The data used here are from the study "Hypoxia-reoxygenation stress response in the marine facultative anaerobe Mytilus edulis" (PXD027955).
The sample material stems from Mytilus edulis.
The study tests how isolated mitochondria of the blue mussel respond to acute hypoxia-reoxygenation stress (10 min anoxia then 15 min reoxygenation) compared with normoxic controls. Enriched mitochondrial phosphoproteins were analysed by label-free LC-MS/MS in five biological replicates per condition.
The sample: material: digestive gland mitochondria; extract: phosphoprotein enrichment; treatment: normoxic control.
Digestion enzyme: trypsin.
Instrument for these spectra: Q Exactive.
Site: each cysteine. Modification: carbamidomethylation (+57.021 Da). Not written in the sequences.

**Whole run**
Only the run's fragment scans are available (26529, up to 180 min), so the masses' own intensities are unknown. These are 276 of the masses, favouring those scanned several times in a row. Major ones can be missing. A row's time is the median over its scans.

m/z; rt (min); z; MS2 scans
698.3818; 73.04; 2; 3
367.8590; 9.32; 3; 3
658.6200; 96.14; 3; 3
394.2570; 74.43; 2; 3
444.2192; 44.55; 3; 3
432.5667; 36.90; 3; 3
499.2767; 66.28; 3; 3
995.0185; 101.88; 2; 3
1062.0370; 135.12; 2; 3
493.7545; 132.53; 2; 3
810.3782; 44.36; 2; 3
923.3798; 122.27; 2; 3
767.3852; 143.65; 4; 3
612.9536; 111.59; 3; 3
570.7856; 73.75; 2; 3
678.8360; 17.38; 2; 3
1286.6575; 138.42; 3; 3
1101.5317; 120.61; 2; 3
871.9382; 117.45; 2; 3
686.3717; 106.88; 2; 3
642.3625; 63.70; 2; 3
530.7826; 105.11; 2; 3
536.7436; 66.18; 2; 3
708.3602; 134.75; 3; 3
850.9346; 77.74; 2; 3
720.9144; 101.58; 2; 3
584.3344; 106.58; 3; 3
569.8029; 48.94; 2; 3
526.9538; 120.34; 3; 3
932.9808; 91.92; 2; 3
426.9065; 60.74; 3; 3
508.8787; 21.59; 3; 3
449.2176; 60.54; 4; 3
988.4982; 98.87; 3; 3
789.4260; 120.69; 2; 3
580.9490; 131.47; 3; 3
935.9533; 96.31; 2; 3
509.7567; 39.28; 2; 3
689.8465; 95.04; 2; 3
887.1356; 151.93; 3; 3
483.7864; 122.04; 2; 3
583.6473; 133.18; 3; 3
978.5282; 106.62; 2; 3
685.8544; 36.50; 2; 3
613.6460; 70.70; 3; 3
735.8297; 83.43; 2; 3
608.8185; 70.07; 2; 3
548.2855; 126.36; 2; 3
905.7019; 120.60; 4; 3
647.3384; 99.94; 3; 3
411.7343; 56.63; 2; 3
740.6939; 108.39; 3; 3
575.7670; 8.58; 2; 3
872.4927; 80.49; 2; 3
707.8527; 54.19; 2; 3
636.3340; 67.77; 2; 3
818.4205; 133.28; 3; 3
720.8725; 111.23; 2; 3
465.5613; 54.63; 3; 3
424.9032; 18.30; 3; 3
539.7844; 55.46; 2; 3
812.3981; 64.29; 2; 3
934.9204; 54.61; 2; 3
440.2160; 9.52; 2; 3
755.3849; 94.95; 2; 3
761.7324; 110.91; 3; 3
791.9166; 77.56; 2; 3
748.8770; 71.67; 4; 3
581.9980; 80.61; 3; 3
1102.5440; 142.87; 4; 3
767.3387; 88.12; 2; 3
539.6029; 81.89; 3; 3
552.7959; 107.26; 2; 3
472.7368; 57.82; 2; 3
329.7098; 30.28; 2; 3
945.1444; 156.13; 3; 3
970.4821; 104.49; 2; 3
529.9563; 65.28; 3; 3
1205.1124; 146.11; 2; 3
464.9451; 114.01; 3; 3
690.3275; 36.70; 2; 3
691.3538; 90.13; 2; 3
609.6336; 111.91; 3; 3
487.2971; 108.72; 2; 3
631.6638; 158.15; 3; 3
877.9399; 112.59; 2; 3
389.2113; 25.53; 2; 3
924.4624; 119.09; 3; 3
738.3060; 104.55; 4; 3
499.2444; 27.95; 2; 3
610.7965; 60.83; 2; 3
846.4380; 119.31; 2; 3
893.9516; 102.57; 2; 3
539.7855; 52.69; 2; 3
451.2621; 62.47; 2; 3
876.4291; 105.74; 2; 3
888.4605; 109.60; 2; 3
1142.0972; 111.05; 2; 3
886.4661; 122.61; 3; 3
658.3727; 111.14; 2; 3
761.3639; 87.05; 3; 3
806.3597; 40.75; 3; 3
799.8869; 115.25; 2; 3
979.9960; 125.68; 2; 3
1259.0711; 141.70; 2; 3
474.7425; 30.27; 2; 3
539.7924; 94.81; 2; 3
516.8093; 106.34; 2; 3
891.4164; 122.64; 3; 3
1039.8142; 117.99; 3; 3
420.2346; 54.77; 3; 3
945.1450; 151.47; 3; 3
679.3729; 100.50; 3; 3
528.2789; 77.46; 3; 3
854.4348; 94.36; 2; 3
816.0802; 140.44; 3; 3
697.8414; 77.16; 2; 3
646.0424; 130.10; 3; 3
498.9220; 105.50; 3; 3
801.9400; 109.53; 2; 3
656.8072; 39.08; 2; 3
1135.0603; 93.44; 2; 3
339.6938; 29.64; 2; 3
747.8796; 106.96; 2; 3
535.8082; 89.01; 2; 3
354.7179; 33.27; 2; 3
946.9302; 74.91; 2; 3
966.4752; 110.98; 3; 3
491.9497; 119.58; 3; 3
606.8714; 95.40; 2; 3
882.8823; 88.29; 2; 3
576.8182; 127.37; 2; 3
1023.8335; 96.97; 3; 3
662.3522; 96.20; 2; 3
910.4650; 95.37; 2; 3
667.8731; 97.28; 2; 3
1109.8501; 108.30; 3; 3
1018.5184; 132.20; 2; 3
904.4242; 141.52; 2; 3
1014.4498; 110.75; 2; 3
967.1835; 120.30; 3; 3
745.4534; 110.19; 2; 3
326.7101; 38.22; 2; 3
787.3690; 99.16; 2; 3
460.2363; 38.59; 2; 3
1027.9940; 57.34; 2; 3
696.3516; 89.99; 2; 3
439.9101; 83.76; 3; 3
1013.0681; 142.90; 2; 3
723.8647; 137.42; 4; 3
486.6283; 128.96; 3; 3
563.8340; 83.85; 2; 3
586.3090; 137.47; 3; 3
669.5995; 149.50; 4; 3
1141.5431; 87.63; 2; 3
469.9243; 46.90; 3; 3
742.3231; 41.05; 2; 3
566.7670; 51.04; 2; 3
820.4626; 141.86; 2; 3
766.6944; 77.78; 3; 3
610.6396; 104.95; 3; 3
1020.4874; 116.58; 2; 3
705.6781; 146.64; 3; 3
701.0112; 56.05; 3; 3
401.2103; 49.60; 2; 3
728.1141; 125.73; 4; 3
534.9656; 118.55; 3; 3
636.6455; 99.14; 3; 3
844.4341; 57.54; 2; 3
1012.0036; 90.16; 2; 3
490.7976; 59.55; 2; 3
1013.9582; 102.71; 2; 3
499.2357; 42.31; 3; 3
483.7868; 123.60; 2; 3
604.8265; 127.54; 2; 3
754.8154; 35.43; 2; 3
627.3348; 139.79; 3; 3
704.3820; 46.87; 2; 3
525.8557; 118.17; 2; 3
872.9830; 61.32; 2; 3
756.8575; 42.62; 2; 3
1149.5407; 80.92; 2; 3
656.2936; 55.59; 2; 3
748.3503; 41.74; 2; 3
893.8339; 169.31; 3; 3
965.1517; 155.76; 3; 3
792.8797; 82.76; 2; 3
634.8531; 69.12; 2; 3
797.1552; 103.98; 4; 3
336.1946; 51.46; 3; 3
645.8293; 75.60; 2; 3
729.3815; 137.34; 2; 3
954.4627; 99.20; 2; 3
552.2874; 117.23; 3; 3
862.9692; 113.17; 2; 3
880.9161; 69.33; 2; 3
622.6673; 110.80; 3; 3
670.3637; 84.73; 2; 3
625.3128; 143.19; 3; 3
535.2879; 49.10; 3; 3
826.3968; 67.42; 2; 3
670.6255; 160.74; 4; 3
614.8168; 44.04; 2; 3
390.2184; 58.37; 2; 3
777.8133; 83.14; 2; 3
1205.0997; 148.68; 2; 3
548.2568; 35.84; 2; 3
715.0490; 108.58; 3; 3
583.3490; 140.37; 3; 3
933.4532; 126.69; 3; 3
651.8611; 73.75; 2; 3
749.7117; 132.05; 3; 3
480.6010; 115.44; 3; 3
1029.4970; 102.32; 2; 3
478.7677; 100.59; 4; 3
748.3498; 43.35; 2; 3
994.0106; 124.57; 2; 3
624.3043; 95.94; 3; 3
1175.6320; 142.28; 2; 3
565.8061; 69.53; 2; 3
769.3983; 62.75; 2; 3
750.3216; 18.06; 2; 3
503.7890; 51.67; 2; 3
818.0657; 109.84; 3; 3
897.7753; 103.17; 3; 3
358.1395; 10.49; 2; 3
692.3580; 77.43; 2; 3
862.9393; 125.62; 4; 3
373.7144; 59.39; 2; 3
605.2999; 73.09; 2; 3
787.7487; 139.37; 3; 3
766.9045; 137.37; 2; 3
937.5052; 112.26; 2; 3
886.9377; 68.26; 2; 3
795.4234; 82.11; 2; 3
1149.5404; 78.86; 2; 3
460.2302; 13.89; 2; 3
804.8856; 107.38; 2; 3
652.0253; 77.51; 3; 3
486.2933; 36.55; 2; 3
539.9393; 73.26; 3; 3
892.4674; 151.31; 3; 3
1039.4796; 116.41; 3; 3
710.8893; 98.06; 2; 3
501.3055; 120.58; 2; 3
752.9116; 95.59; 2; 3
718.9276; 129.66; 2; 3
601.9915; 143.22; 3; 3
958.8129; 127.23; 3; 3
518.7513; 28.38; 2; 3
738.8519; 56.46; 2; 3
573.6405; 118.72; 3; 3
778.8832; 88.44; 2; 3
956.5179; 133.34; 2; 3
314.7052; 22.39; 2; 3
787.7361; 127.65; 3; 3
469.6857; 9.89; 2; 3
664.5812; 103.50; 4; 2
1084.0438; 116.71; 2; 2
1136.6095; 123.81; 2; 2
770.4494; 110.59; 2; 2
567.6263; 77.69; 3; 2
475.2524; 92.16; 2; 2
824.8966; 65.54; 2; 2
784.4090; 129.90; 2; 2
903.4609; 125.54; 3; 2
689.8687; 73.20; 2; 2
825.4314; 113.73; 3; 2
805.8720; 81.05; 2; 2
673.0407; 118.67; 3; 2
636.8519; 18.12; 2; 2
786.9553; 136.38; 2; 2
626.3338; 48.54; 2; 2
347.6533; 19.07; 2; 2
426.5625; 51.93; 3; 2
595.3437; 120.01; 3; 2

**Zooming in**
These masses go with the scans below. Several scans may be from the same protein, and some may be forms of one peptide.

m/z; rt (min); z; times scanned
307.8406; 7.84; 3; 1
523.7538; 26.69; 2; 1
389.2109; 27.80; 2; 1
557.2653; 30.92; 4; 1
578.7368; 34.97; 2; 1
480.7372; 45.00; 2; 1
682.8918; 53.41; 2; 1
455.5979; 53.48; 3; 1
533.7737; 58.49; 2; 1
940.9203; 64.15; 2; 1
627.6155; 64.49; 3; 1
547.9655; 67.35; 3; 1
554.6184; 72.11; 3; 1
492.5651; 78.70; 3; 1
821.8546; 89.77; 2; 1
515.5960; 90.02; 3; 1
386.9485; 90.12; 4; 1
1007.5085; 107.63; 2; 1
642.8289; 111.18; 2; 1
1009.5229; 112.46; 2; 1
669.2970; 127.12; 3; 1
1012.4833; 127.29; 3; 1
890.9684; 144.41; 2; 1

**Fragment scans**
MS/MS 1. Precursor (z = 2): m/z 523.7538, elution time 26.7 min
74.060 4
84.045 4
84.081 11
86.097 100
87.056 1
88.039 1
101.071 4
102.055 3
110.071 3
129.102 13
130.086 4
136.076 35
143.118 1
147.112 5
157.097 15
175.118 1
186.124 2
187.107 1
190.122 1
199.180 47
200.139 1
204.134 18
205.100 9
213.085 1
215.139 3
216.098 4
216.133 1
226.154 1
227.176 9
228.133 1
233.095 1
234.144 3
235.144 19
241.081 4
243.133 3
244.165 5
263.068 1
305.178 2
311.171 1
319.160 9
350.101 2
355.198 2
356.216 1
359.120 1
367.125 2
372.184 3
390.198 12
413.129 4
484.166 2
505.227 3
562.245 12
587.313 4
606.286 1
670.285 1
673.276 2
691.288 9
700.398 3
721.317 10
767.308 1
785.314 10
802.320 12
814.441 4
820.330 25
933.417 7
Assignment: IIEEGDADGK - 0.99
Fragment matches:
84.045 → imm(E-H2O)
84.081 → imm(K-NH3)
86.097 → imm(L/I)
88.039 → imm(D)
102.055 → imm(E)
129.102 → y1-H2O
130.086 → y1-NH3
147.112 → y1
186.124 → y2-H2O
187.107 → y2-NH3
199.180 → a2
204.134 → y2
215.139 → int. IE-CO
227.176 → b2
243.133 → int. IE
319.160 → y3
356.216 → b3
359.120 → int. GDAD
372.184 → y4-H2O
390.198 → y4
505.227 → y5
562.245 → y6
673.276 → y7-H2O
691.288 → y7
802.320 → y8-H2O
820.330 → y8
933.417 → y9

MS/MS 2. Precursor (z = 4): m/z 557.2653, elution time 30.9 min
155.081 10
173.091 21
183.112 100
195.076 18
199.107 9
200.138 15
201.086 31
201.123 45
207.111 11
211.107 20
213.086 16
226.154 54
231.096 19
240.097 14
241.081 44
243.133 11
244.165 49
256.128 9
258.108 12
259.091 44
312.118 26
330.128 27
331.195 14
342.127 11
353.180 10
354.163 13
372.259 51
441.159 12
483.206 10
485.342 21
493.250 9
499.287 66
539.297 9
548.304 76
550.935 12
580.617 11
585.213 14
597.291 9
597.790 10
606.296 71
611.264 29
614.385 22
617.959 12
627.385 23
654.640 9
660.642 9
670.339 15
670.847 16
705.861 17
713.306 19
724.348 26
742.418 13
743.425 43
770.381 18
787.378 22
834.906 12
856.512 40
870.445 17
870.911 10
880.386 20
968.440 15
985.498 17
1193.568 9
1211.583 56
Assignment: EVEEAEEAKPEDQDKPASPK - 0.98
Fragment matches:
201.123 → a2
211.107 → b2-H2O
226.154 → y2-H2O
244.165 → y2
256.128 → int. PAS
312.118 → int. EEA-H2O
330.128 → int. EEA
331.195 → y3
342.127 → int. PED
353.180 → int. PASP
493.250 → y9^2+
499.287 → y5
580.617 → y16^3+
585.213 → int. PEDQD
597.291 → y11-H2O^2+
597.790 → y11-NH3^2+
606.296 → y11^2+
627.385 → y6
670.339 → y12^2+
705.861 → y13^2+
713.306 → int. PEDQDK
742.418 → y7
770.381 → y14^2+
834.906 → y15^2+
985.498 → y9
1193.568 → y11-H2O
1211.583 → y11

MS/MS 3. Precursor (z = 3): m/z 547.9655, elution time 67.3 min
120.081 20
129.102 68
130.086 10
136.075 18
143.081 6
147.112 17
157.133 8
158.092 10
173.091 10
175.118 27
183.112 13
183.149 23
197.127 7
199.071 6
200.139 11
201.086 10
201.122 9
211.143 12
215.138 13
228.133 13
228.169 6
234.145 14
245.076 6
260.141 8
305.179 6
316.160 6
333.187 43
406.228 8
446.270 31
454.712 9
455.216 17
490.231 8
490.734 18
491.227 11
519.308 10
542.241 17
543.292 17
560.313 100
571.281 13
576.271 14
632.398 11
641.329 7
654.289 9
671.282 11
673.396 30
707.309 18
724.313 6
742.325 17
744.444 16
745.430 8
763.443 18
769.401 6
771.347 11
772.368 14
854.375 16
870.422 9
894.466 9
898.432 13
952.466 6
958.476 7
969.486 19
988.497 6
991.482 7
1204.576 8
Assignment: VKPLSEDEALNLGTR - 0.95
Fragment matches:
158.092 → y1-NH3
175.118 → y1
211.143 → b2-NH3
228.169 → b2
316.160 → y3-NH3
333.187 → y3
446.270 → y4
542.241 → int. PLSED
543.292 → y5-NH3
560.313 → y5
671.282 → int. PLSEDE
673.396 → y6
769.401 → b7
952.466 → b9-NH3
969.486 → b9
988.497 → y9
1204.576 → y11

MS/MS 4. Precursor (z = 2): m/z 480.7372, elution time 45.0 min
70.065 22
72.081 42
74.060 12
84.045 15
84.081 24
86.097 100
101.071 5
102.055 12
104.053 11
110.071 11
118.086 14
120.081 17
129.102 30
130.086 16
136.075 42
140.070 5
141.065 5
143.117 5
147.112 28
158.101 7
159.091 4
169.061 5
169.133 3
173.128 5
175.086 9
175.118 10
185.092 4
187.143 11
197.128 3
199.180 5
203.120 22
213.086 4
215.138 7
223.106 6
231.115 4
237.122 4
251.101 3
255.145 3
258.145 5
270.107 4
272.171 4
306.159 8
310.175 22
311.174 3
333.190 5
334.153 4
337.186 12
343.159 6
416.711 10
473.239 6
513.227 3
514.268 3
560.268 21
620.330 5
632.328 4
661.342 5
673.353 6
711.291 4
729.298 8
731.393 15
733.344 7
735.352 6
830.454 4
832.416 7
Assignment: EGTLSYYK - 0.99
Fragment matches:
74.060 → imm(T)
84.045 → imm(E-H2O)
84.081 → imm(K-NH3)
86.097 → imm(L/I)
102.055 → a1
129.102 → y1-H2O
130.086 → y1-NH3
136.075 → imm(Y)
147.112 → y1
169.061 → b2-H2O
270.107 → b3-H2O
310.175 → y2
473.239 → y3
560.268 → y4
673.353 → y5

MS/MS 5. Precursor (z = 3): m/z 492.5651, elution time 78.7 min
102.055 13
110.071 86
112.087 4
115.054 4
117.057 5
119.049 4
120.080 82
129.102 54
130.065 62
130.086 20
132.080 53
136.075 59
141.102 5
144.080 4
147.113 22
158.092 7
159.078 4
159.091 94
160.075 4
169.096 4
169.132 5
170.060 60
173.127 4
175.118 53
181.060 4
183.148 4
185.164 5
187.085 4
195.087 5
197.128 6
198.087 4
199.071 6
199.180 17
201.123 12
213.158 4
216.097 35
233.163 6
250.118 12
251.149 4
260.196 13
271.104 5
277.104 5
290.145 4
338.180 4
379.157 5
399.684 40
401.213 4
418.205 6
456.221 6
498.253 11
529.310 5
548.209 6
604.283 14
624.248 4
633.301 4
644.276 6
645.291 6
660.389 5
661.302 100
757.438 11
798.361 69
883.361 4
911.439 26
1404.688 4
Assignment: WTNYLHGWQDR - 0.99
Fragment matches:
110.071 → imm(H)
112.087 → imm(R-NH3)
136.075 → imm(Y)
158.092 → y1-NH3
159.091 → imm(W)
175.118 → y1
195.087 → int. HG
198.087 → int. TN-H2O
216.097 → int. TN
251.149 → int. LH
290.145 → y2
379.157 → int. TNY
399.684 → y6^2+
418.205 → y3
456.221 → y7^2+
548.209 → b4-NH3
604.283 → y4
644.276 → y5-NH3
661.302 → y5
798.361 → y6
911.439 → y7

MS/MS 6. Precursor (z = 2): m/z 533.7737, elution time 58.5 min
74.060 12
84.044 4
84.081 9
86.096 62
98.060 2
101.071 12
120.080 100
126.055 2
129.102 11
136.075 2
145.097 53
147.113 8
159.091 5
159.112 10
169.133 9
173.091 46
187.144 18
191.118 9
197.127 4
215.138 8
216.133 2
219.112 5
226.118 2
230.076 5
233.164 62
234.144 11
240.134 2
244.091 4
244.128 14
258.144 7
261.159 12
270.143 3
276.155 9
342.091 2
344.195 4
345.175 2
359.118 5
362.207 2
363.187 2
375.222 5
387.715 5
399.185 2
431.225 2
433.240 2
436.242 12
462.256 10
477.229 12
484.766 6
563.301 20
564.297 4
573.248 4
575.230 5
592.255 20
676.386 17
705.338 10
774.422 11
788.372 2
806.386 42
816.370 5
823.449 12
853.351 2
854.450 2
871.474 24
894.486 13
Assignment: FITIDNESK - 0.99
Fragment matches:
74.060 → imm(T)
84.044 → imm(E-H2O)
84.081 → imm(K-NH3)
86.096 → imm(L/I)
120.080 → imm(F)
129.102 → y1-H2O
147.113 → y1
187.144 → int. IT-CO
197.127 → int. IT-H2O
215.138 → int. IT
216.133 → y2-H2O
230.076 → int. DN
233.164 → a2
234.144 → y2
244.091 → int. NE
261.159 → b2
344.195 → b3-H2O
345.175 → y3-H2O
359.118 → int. DNE
362.207 → b3
363.187 → y3
477.229 → y4
575.230 → y5-NH3
592.255 → y5
705.338 → y6
788.372 → y7-H2O
806.386 → y7
816.370 → b7-NH3
Likely interfering peptide: TAAFITSVEK, charge 2, m/z 533.79; its peaks: b2 173.091, b3 244.128, y2 276.155, y3 375.222, y4 462.256, y5 563.301, y6 676.386, y7 823.449, y8 894.486

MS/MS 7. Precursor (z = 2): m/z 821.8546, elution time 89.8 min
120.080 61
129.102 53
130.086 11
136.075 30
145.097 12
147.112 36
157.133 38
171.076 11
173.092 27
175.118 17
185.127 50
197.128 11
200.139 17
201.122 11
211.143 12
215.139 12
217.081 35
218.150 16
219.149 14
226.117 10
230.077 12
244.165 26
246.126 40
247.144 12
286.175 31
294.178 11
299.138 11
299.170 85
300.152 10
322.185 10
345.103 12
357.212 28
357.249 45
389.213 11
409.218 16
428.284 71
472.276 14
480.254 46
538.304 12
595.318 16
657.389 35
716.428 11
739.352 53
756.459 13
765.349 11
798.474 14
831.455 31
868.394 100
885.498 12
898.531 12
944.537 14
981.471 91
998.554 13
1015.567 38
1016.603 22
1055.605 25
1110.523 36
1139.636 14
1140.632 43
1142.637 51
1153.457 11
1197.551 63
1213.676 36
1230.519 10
Assignment: TDNDSEIECVASFR - 0.99
Fragment matches:
120.080 → imm(F)
175.118 → y1
217.081 → b2
322.185 → y2
345.103 → int. DND
409.218 → y3
480.254 → y4
739.352 → y6
868.394 → y7
981.471 → y8
1110.523 → y9
1197.551 → y10
Likely interfering peptide: LADTTGGQVNIVDPLK, charge 2, m/z 820.94; its peaks: y1 147.112, b2 185.127, b3 300.152, y3 357.249, y4 472.276, y7 798.474, y11 1139.636

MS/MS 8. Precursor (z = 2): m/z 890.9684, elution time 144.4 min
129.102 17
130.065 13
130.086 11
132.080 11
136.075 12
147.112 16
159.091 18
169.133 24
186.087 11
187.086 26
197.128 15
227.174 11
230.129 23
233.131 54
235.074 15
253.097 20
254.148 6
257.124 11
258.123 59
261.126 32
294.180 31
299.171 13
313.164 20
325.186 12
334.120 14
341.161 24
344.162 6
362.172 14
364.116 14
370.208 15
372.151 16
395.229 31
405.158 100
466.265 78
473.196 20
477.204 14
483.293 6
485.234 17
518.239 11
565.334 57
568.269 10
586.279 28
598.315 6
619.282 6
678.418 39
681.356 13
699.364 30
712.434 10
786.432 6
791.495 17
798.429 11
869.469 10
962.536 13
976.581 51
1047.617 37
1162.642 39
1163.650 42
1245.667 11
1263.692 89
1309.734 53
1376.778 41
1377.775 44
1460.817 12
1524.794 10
Assignment: AWM[Oxidation]ITDAGQIIVATFK - 0.99
Fragment matches:
129.102 → y1-H2O
130.086 → y1-NH3
147.112 → y1
159.091 → imm(W)
186.087 → int. GQ
227.174 → int. II
230.129 → a2
233.131 → int. M[Oxidation]I-CO
257.124 → int. AGQ
258.123 → b2
261.126 → int. M[Oxidation]I
294.180 → y2
299.171 → int. GQI
334.120 → int. WM[Oxidation]
341.161 → b3-CH4SO
344.162 → int. M[Oxidation]IT-H2O
362.172 → int. M[Oxidation]IT
370.208 → int. AGQI
372.151 → int. DAGQ
395.229 → y3
405.158 → b3
466.265 → y4
518.239 → b4
565.334 → y5
619.282 → b5
678.418 → y6
791.495 → y7
976.581 → y9
1047.617 → y10
1162.642 → y11
1163.650 → y11 M+1
1263.692 → y12
1376.778 → y13
1377.775 → y13 M+1

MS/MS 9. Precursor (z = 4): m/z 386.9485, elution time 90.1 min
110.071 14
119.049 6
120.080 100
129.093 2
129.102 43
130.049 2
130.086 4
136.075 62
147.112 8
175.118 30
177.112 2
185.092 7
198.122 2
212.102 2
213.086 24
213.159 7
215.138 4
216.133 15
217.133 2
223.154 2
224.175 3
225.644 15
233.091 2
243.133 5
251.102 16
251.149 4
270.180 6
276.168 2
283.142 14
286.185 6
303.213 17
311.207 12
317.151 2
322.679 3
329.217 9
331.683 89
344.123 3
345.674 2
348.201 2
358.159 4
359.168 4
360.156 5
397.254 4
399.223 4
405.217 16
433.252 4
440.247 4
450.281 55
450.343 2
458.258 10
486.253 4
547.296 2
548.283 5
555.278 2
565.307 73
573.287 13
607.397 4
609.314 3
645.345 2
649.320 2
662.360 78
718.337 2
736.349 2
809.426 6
Assignment: SKLEDYFPDFKR - 0.99
Fragment matches:
120.080 → imm(F)
136.075 → imm(Y)
175.118 → y1
185.092 → int. PD-CO
198.122 → b2-H2O
213.086 → int. PD
215.138 → int. LE-CO
216.133 → b2
217.133 → y3-NH3^2+
225.644 → y3^2+
243.133 → int. LE
276.168 → int. FK
286.185 → y2-NH3
303.213 → y2
311.207 → b3-H2O
322.679 → y5-H2O^2+
329.217 → b3
331.683 → y5^2+
358.159 → int. LED
360.156 → int. FPD
405.217 → y6^2+
433.252 → y3-NH3
440.247 → b4-H2O
450.281 → y3
458.258 → b4
486.253 → int. KLED
547.296 → y4-H2O
548.283 → y4-NH3
555.278 → b5-H2O
565.307 → y4
573.287 → b5
662.360 → y5
718.337 → b6-H2O
736.349 → b6
809.426 → y6

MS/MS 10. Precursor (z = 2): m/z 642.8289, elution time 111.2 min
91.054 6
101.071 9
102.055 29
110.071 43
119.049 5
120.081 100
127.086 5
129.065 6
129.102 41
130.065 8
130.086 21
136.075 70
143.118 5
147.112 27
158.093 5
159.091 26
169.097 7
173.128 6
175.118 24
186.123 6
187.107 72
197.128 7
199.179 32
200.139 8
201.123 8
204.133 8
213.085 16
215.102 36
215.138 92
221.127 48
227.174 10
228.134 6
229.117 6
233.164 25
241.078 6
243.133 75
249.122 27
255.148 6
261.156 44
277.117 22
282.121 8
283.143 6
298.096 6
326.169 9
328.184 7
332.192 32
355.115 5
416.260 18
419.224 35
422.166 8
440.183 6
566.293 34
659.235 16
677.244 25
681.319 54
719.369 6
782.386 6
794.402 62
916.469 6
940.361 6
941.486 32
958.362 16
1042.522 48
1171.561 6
Assignment: LETFLDFSAGGK - 0.99
Fragment matches:
101.071 → int. AG-CO
102.055 → imm(E)
120.081 → imm(F)
129.065 → int. AG
129.102 → y1-H2O
130.086 → y1-NH3
147.112 → y1
186.123 → y2-H2O
187.107 → y2-NH3
201.123 → int. LD-CO
204.133 → y2
215.138 → a2
221.127 → int. TF-CO
229.117 → int. LD
243.133 → b2
249.122 → int. TF
261.156 → y3
326.169 → b3-H2O
332.192 → y4
419.224 → y5
566.293 → y6
681.319 → y7
794.402 → y8
1042.522 → y10
1171.561 → y11

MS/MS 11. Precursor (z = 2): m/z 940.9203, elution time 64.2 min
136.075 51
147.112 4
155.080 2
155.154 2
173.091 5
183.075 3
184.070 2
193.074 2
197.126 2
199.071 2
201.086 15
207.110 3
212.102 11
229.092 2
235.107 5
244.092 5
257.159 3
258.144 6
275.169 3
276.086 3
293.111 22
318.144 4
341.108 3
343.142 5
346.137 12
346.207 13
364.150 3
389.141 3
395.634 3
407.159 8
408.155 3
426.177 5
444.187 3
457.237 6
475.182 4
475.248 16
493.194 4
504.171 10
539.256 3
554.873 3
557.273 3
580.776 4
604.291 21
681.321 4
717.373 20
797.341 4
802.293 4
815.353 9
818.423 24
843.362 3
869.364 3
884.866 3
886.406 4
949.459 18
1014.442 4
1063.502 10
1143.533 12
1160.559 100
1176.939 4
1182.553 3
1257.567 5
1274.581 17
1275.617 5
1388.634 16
Assignment: EAYENNPNMTLEEAQK - 0.99
Fragment matches:
136.075 → imm(Y)
147.112 → y1
173.091 → a2
183.075 → b2-H2O
201.086 → b2
207.110 → int. AY-CO
212.102 → int. NP
229.092 → int. NN
235.107 → int. AY
244.092 → int. EN
257.159 → y2-H2O
258.144 → y2-NH3
275.169 → y2
293.111 → int. YE
343.142 → int. PNM
346.137 → b3-H2O
346.207 → y3
364.150 → b3
444.187 → int. PNMT
457.237 → y4-H2O
475.182 → b4-H2O
475.248 → y4
493.194 → b4
557.273 → int. PNMTL
580.776 → y10^2+
604.291 → y5
717.373 → y6
818.423 → y7
949.459 → y8
1063.502 → y9
1143.533 → y10-NH3
1160.559 → y10
1257.567 → y11-NH3
1274.581 → y11
1388.634 → y12

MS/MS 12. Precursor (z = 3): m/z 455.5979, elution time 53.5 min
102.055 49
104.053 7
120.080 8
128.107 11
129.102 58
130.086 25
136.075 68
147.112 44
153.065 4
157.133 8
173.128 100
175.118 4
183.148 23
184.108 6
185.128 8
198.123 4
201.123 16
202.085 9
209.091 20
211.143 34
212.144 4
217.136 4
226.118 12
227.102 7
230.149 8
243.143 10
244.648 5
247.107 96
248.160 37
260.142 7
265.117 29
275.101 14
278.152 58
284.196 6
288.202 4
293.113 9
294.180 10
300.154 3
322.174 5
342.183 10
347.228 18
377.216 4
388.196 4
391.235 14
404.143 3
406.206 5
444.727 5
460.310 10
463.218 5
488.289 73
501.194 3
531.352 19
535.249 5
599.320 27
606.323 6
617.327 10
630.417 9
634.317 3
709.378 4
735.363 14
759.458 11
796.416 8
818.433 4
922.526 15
Assignment: SINKYEVAIVTK - 0.99
Fragment matches:
102.055 → imm(E)
129.102 → y1-H2O
130.086 → y1-NH3
136.075 → imm(Y)
147.112 → y1
173.128 → a2
201.123 → b2
230.149 → y2-H2O
248.160 → y2
284.196 → int. VAI
300.154 → int. EVA
347.228 → y3
406.206 → int. NKY
444.727 → b8-NH3^2+
460.310 → y4
463.218 → int. YEVA
531.352 → y5
535.249 → int. NKYE
606.323 → b5
630.417 → y6
735.363 → b6
759.458 → y7
922.526 → y8

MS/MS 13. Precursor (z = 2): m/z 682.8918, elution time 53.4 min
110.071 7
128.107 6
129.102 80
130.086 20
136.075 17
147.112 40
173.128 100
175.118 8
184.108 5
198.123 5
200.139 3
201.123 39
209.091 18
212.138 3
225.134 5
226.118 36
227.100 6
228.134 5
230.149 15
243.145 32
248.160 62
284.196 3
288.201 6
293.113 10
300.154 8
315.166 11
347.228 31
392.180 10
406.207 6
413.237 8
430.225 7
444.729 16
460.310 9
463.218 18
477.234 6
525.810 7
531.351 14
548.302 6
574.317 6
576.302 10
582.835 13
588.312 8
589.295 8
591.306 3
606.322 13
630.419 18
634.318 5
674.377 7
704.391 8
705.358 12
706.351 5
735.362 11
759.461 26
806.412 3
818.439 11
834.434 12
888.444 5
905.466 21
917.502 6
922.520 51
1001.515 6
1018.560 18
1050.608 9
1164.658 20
Same neutral mass as scan 12, at another charge and at about the same time. Recurring here: scan 12's y1, y2, y3, y4, y5, y6, y7 and y8.
Assignment: SINKYEVAIVTK - 0.99
Fragment matches:
129.102 → y1-H2O
130.086 → y1-NH3
136.075 → imm(Y)
147.112 → y1
173.128 → a2
200.139 → int. IN-CO
201.123 → b2
228.134 → int. IN
230.149 → y2-H2O
243.145 → int. NK
248.160 → y2
284.196 → int. VAI
293.113 → int. YE
300.154 → int. EVA
315.166 → b3
347.228 → y3
392.180 → int. YEV
406.207 → int. NKY
413.237 → int. EVAI
444.729 → b8-NH3^2+
460.310 → y4
463.218 → int. YEVA
525.810 → y9^2+
531.351 → y5
574.317 → y10-NH3^2+
582.835 → y10^2+
588.312 → b5-H2O
589.295 → b5-NH3
606.322 → b5
630.419 → y6
674.377 → parent-NH3^2+
735.362 → b6
759.461 → y7
834.434 → b7
888.444 → b8-NH3
905.466 → b8
922.520 → y8
1001.515 → b9-NH3
1018.560 → b9
1050.608 → y9
1164.658 → y10

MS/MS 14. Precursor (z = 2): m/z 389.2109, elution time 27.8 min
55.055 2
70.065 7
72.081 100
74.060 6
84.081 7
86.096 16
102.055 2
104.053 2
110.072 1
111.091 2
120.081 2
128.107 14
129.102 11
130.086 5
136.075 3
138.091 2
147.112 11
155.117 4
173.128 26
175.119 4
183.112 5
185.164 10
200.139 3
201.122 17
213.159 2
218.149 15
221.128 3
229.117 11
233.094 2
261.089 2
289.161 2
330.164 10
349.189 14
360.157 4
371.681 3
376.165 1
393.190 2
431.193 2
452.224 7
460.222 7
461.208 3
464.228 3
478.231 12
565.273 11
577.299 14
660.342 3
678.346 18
Assignment: VTVEMAK - 0.99
Fragment matches:
72.081 → imm(V)
74.060 → imm(T)
84.081 → imm(K-NH3)
102.055 → imm(E)
104.053 → imm(M)
129.102 → y1-H2O
130.086 → y1-NH3
147.112 → y1
173.128 → a2
183.112 → b2-H2O
200.139 → y2-H2O
201.122 → b2
218.149 → y2
229.117 → int. VE
233.094 → int. EM-CO
261.089 → int. EM
330.164 → int. TVE
349.189 → y3
360.157 → int. VEM
431.193 → int. VEMA
460.222 → y4-H2O
461.208 → y4-NH3
478.231 → y4
577.299 → y5
660.342 → y6-H2O
678.346 → y6

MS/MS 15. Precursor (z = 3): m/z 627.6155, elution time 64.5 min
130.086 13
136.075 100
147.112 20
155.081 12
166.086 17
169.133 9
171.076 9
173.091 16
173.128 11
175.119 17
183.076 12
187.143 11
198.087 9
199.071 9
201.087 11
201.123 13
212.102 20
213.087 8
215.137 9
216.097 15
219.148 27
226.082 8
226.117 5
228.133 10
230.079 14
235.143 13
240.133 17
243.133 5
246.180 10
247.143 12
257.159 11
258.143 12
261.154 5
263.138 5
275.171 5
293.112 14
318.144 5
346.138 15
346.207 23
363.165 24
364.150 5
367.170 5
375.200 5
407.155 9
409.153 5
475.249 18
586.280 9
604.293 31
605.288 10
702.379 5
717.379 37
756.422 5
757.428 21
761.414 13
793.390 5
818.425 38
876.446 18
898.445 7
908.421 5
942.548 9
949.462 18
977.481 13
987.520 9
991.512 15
Same neutral mass as scan 11, at another charge and at about the same time. Recurring here: that scan's y1, y2, y3, y4, y5, y6, y7 and y8.
Assignment: EAYENNPNMTLEEAQK - 0.99
Fragment matches:
130.086 → y1-NH3
136.075 → imm(Y)
147.112 → y1
173.091 → a2
183.076 → b2-H2O
187.143 → int. TL-CO
201.087 → b2
212.102 → int. NP
215.137 → int. TL
243.133 → int. LE
257.159 → y2-H2O
258.143 → y2-NH3
275.171 → y2
293.112 → int. YE
346.138 → b3-H2O
346.207 → y3
364.150 → b3
407.155 → int. YEN
475.249 → y4
586.280 → y5-H2O
604.293 → y5
717.379 → y6
818.425 → y7
949.462 → y8

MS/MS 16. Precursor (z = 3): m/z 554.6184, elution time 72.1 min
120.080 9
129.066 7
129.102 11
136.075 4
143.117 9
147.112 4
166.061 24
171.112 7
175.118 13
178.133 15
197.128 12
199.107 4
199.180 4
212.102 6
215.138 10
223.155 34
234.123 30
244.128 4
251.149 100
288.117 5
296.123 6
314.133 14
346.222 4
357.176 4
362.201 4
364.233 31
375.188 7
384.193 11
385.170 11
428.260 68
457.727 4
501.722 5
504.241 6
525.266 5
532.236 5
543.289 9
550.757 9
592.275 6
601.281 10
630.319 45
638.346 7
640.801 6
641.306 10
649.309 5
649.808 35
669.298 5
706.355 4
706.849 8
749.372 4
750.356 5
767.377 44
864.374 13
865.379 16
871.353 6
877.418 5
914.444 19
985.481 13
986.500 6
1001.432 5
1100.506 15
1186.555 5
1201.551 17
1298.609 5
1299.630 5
Assignment: LHLPTDAFHSDGPVR - 0.99
Fragment matches:
120.080 → imm(F)
171.112 → int. PT-CO
175.118 → y1
197.128 → int. PV
199.107 → int. PT
223.155 → a2
251.149 → b2
288.117 → int. TDA
296.123 → int. PTD-H2O
314.133 → int. PTD
346.222 → b3-H2O
364.233 → b3
375.188 → y7-H2O^2+
384.193 → y7^2+
385.170 → int. PTDA
428.260 → y4
457.727 → y8^2+
532.236 → int. PTDAF
543.289 → y5
550.757 → y10^2+
592.275 → y11-H2O^2+
601.281 → y11^2+
630.319 → y6
640.801 → y12-H2O^2+
649.808 → y12^2+
669.298 → int. PTDAFH
706.355 → y13^2+
749.372 → y7-H2O
750.356 → y7-NH3
767.377 → y7
914.444 → y8
985.481 → y9
1100.506 → y10
1201.551 → y11
1298.609 → y12

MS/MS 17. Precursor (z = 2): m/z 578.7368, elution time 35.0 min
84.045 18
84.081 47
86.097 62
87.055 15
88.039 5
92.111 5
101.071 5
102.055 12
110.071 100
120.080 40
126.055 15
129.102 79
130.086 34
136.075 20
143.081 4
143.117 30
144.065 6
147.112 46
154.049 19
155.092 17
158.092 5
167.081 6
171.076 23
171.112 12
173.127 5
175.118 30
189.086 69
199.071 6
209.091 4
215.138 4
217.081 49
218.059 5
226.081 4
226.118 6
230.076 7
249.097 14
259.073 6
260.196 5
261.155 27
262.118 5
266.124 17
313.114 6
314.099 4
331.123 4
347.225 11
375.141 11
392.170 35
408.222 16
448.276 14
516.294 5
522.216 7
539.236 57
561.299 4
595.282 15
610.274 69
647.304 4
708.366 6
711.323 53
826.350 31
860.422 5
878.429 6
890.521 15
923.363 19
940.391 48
Assignment: SENDTAFGCR - 0.99
Fragment matches:
84.045 → imm(E-H2O)
87.055 → imm(N)
88.039 → imm(D)
102.055 → imm(E)
120.080 → imm(F)
158.092 → y1-NH3
175.118 → y1
189.086 → a2
199.071 → b2-H2O
217.081 → b2
218.059 → int. GC
230.076 → int. ND
313.114 → b3-H2O
314.099 → b3-NH3
331.123 → b3
375.141 → y3-NH3
392.170 → y3
522.216 → y4-NH3
539.236 → y4
610.274 → y5
711.323 → y6
826.350 → y7
923.363 → y8-NH3
940.391 → y8

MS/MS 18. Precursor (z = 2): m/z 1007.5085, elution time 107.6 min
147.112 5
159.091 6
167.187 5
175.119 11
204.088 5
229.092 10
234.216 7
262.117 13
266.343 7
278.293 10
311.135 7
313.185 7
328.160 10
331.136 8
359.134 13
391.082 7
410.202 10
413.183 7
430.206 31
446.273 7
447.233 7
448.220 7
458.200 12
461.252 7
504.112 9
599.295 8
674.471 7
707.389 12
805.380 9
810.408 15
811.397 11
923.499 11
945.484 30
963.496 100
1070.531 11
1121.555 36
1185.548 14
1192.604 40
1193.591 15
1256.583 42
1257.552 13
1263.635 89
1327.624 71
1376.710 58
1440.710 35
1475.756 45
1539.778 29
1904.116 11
Assignment: FNGGVVIAADM[Oxidation]LGSYGLSAR - 0.99
Fragment matches:
175.119 → y1
229.092 → int. NGG
262.117 → b2
313.185 → int. GGVV
328.160 → int. NGGV
359.134 → b4-NH3
446.273 → y4
458.200 → b5-NH3
810.408 → y8
923.499 → y9
1070.531 → y10
1121.555 → y11-CH4SO
1185.548 → y11
1256.583 → y12
1263.635 → y13-CH4SO
1327.624 → y13
1376.710 → y14-CH4SO
1440.710 → y14
1539.778 → y15

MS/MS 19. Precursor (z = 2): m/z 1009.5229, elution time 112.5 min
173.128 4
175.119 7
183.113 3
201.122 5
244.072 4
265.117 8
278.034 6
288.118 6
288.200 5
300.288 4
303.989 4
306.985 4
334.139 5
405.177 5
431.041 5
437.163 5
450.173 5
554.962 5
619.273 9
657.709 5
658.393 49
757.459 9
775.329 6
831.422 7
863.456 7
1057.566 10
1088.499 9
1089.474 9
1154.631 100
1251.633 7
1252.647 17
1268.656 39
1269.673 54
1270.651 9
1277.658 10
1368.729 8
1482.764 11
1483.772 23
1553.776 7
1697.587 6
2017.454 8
Assignment: ISYTADVNPGGWVPSSVLR - 0.99
Fragment matches:
173.128 → a2
175.119 → y1
183.113 → b2-H2O
201.122 → b2
265.117 → int. YT
288.118 → int. TAD
288.200 → y2
658.393 → y6
757.459 → y7
1057.566 → y10
1154.631 → y11
1251.633 → y12-NH3
1268.656 → y12
1482.764 → y14
1553.776 → y15

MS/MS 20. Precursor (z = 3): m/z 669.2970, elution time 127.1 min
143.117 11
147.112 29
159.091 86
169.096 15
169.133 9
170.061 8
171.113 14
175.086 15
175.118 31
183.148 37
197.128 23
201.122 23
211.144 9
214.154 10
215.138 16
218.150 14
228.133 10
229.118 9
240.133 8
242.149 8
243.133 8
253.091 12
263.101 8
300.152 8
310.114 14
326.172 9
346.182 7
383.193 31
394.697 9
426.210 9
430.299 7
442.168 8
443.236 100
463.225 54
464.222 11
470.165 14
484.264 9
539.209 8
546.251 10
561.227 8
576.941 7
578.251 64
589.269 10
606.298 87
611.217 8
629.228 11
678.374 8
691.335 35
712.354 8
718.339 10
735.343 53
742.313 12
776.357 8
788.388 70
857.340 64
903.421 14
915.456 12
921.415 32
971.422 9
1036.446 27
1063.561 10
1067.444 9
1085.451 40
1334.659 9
Assignment: DHGFDGLDLDWEYPGNR - 0.99
Fragment matches:
143.117 → int. GL-CO
159.091 → imm(W)
171.113 → int. GL
175.118 → y1
201.122 → int. LD-CO
229.118 → int. LD
253.091 → b2
263.101 → int. FD
310.114 → b3
346.182 → y3
426.210 → y4-NH3
443.236 → y4
589.269 → y5-NH3
606.298 → y5
611.217 → b6-H2O
629.228 → b6
735.343 → y6
742.313 → b7
857.340 → b8
921.415 → y7
1036.446 → y8
1067.444 → b10-H2O
1085.451 → b10

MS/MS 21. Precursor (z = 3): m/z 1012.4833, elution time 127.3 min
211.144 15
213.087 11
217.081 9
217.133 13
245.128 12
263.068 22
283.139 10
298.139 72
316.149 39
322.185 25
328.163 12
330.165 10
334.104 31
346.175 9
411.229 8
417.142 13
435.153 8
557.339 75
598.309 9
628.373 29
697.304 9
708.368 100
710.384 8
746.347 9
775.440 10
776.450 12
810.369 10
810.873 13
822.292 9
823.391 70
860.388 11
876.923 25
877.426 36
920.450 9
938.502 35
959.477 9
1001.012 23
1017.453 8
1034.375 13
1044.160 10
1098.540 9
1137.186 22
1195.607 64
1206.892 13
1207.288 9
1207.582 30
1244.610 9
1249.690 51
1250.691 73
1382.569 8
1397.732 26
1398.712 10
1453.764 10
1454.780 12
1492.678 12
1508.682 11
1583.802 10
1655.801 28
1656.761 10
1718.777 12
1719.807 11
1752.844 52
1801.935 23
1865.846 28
Assignment: unidentified

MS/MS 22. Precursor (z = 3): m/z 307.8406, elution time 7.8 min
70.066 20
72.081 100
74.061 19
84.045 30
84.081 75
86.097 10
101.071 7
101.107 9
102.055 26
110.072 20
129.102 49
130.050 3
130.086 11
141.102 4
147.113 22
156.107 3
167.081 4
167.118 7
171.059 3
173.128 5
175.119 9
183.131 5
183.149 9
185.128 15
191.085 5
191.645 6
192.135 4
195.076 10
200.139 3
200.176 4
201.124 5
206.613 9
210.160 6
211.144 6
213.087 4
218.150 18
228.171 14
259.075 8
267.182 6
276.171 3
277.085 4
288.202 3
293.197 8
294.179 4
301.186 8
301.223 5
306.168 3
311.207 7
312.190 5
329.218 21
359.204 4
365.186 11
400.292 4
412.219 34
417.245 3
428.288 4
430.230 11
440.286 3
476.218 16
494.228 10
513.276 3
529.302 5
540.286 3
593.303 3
Assignment: KVTVEM[Oxidation]AK - 0.99
Fragment matches:
72.081 → imm(V)
74.061 → y1^2+
84.045 → imm(E-H2O)
84.081 → imm(K-NH3)
101.107 → a1
102.055 → imm(E)
129.102 → y1-H2O
130.086 → y1-NH3
147.113 → y1
156.107 → b3-H2O^2+
200.139 → y2-H2O
200.176 → a2
201.124 → y2-NH3
210.160 → b2-H2O
211.144 → b2-NH3
218.150 → y2
228.171 → b2
301.186 → y3-CH4SO
301.223 → a3
311.207 → b3-H2O
312.190 → b3-NH3
329.218 → b3
365.186 → y3
400.292 → a4
428.288 → b4
430.230 → y4-CH4SO
476.218 → y4-H2O
494.228 → y4
529.302 → y5-CH4SO

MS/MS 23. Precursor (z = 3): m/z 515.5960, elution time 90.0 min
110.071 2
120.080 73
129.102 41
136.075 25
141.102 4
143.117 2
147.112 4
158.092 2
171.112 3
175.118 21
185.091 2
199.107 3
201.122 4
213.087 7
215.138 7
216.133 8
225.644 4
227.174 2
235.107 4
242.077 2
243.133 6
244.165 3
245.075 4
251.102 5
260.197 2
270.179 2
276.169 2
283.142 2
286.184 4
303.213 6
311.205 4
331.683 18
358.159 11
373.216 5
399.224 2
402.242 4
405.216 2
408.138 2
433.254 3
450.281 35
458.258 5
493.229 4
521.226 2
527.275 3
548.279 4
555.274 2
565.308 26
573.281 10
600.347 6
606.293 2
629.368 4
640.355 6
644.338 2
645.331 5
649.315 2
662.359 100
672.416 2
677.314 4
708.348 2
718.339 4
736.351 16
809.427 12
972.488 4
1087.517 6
Same neutral mass as scan 9, in a different charge state and at about the same time. The peaks in common include scan 9's y2, y3, y3^2+, y4, y5, y5^2+, y6 and y6^2+.
Assignment: SKLEDYFPDFKR - 0.95
Fragment matches:
120.080 → imm(F)
136.075 → imm(Y)
158.092 → y1-NH3
175.118 → y1
185.091 → int. PD-CO
199.107 → b2-NH3
213.087 → int. PD
215.138 → int. LE-CO
216.133 → b2
225.644 → y3^2+
243.133 → int. LE
245.075 → int. ED
276.169 → int. FK
286.184 → y2-NH3
303.213 → y2
311.205 → b3-H2O
331.683 → y5^2+
358.159 → int. LED
405.216 → y6^2+
408.138 → int. EDY
433.254 → y3-NH3
450.281 → y3
458.258 → b4
521.226 → int. LEDY
548.279 → y4-NH3
555.274 → b5-H2O
565.308 → y4
573.281 → b5
645.331 → y5-NH3
662.359 → y5
677.314 → b11-NH3^2+
718.339 → b6-H2O
736.351 → b6
809.427 → y6
972.488 → y7
1087.517 → y8

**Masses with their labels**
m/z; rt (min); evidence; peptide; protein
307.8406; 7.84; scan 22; KVTVEM[Oxidation]AK; Uncharacterized protein (A0A8S3UF80)
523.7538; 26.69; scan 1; IIEEGDADGK; NCAM (A0A8S3V2J9)
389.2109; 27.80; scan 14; VTVEMAK; Uncharacterized protein (A0A8S3UF80)
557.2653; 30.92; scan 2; EVEEAEEAKPEDQDKPASPK; a variant or close relative of NCAM (A0A8S3V2J9)
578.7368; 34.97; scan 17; SENDTAFGCR; COL4A3BP (A0A8S3UES1)
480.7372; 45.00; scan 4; EGTLSYYK; COL4A3BP (A0A8S3UES1)
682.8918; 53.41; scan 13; SINKYEVAIVTK; Proteasome subunit beta (A0A8S3RB77)
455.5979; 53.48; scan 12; SINKYEVAIVTK; Proteasome subunit beta (A0A8S3RB77)
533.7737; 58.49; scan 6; FITIDNESK; Uncharacterized protein (A0A8S3UF80)
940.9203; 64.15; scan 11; EAYENNPNMTLEEAQK; Proteasome subunit beta (A0A8S3RB77)
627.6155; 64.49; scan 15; EAYENNPNMTLEEAQK; Proteasome subunit beta (A0A8S3RB77)
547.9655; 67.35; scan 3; VKPLSEDEALNLGTR; OPA3 (A0A8S3UA12)
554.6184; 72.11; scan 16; LHLPTDAFHSDGPVR; Uncharacterized protein (A0A8S3UF80)
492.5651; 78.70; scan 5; WTNYLHGWQDR; COL4A3BP (A0A8S3UES1)
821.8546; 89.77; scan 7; TDNDSEIECVASFR; Uncharacterized protein (A0A8S3UF80)
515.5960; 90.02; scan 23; SKLEDYFPDFKR; Guanine nucleotide-binding protein G(s) subunit alpha (A0A8S3PU17)
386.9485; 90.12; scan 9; SKLEDYFPDFKR; Guanine nucleotide-binding protein G(s) subunit alpha (A0A8S3PU17)
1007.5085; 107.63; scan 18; FNGGVVIAADM[Oxidation]LGSYGLSAR; Proteasome subunit beta (A0A8S3RB77)
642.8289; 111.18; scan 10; LETFLDFSAGGK; Uncharacterized protein (A0A8S3UF80)
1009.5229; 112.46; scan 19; ISYTADVNPGGWVPSSVLR; COL4A3BP (A0A8S3UES1)
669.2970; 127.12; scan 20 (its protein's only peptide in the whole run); DHGFDGLDLDWEYPGNR; E3.2.1.14 (A0A8S3R0B3) (rests on one peptide)
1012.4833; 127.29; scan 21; no label; -
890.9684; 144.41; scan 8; AWM[Oxidation]ITDAGQIIVATFK; Uncharacterized protein (A0A8S3UF80)

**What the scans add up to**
- Scans 1 and 2: 2 peptides of NCAM (MEDL_59766, A0A8S3V2J9) or of its close relatives.
- Scans 4, 5, 17 and 19: 4 peptides of COL4A3BP (MEDL_54566, A0A8S3UES1). These scans cover residues 42-52, 58-75 and 582-600 of its 629 residues.
- Scans 6, 7, 8, 10, 14, 16 and 22: 7 peptides of Uncharacterized protein (MEDL_53270, A0A8S3UF80). These scans cover residues 141-154, 231-242, 380-387 and 406-445 of its 458 residues.
- Scans 11, 12, 13, 15 and 18: 3 peptides of Proteasome subunit beta (MEDL_16952, A0A8S3RB77). These scans cover residues 59-78, 195-210 and 226-237 of its 262 residues.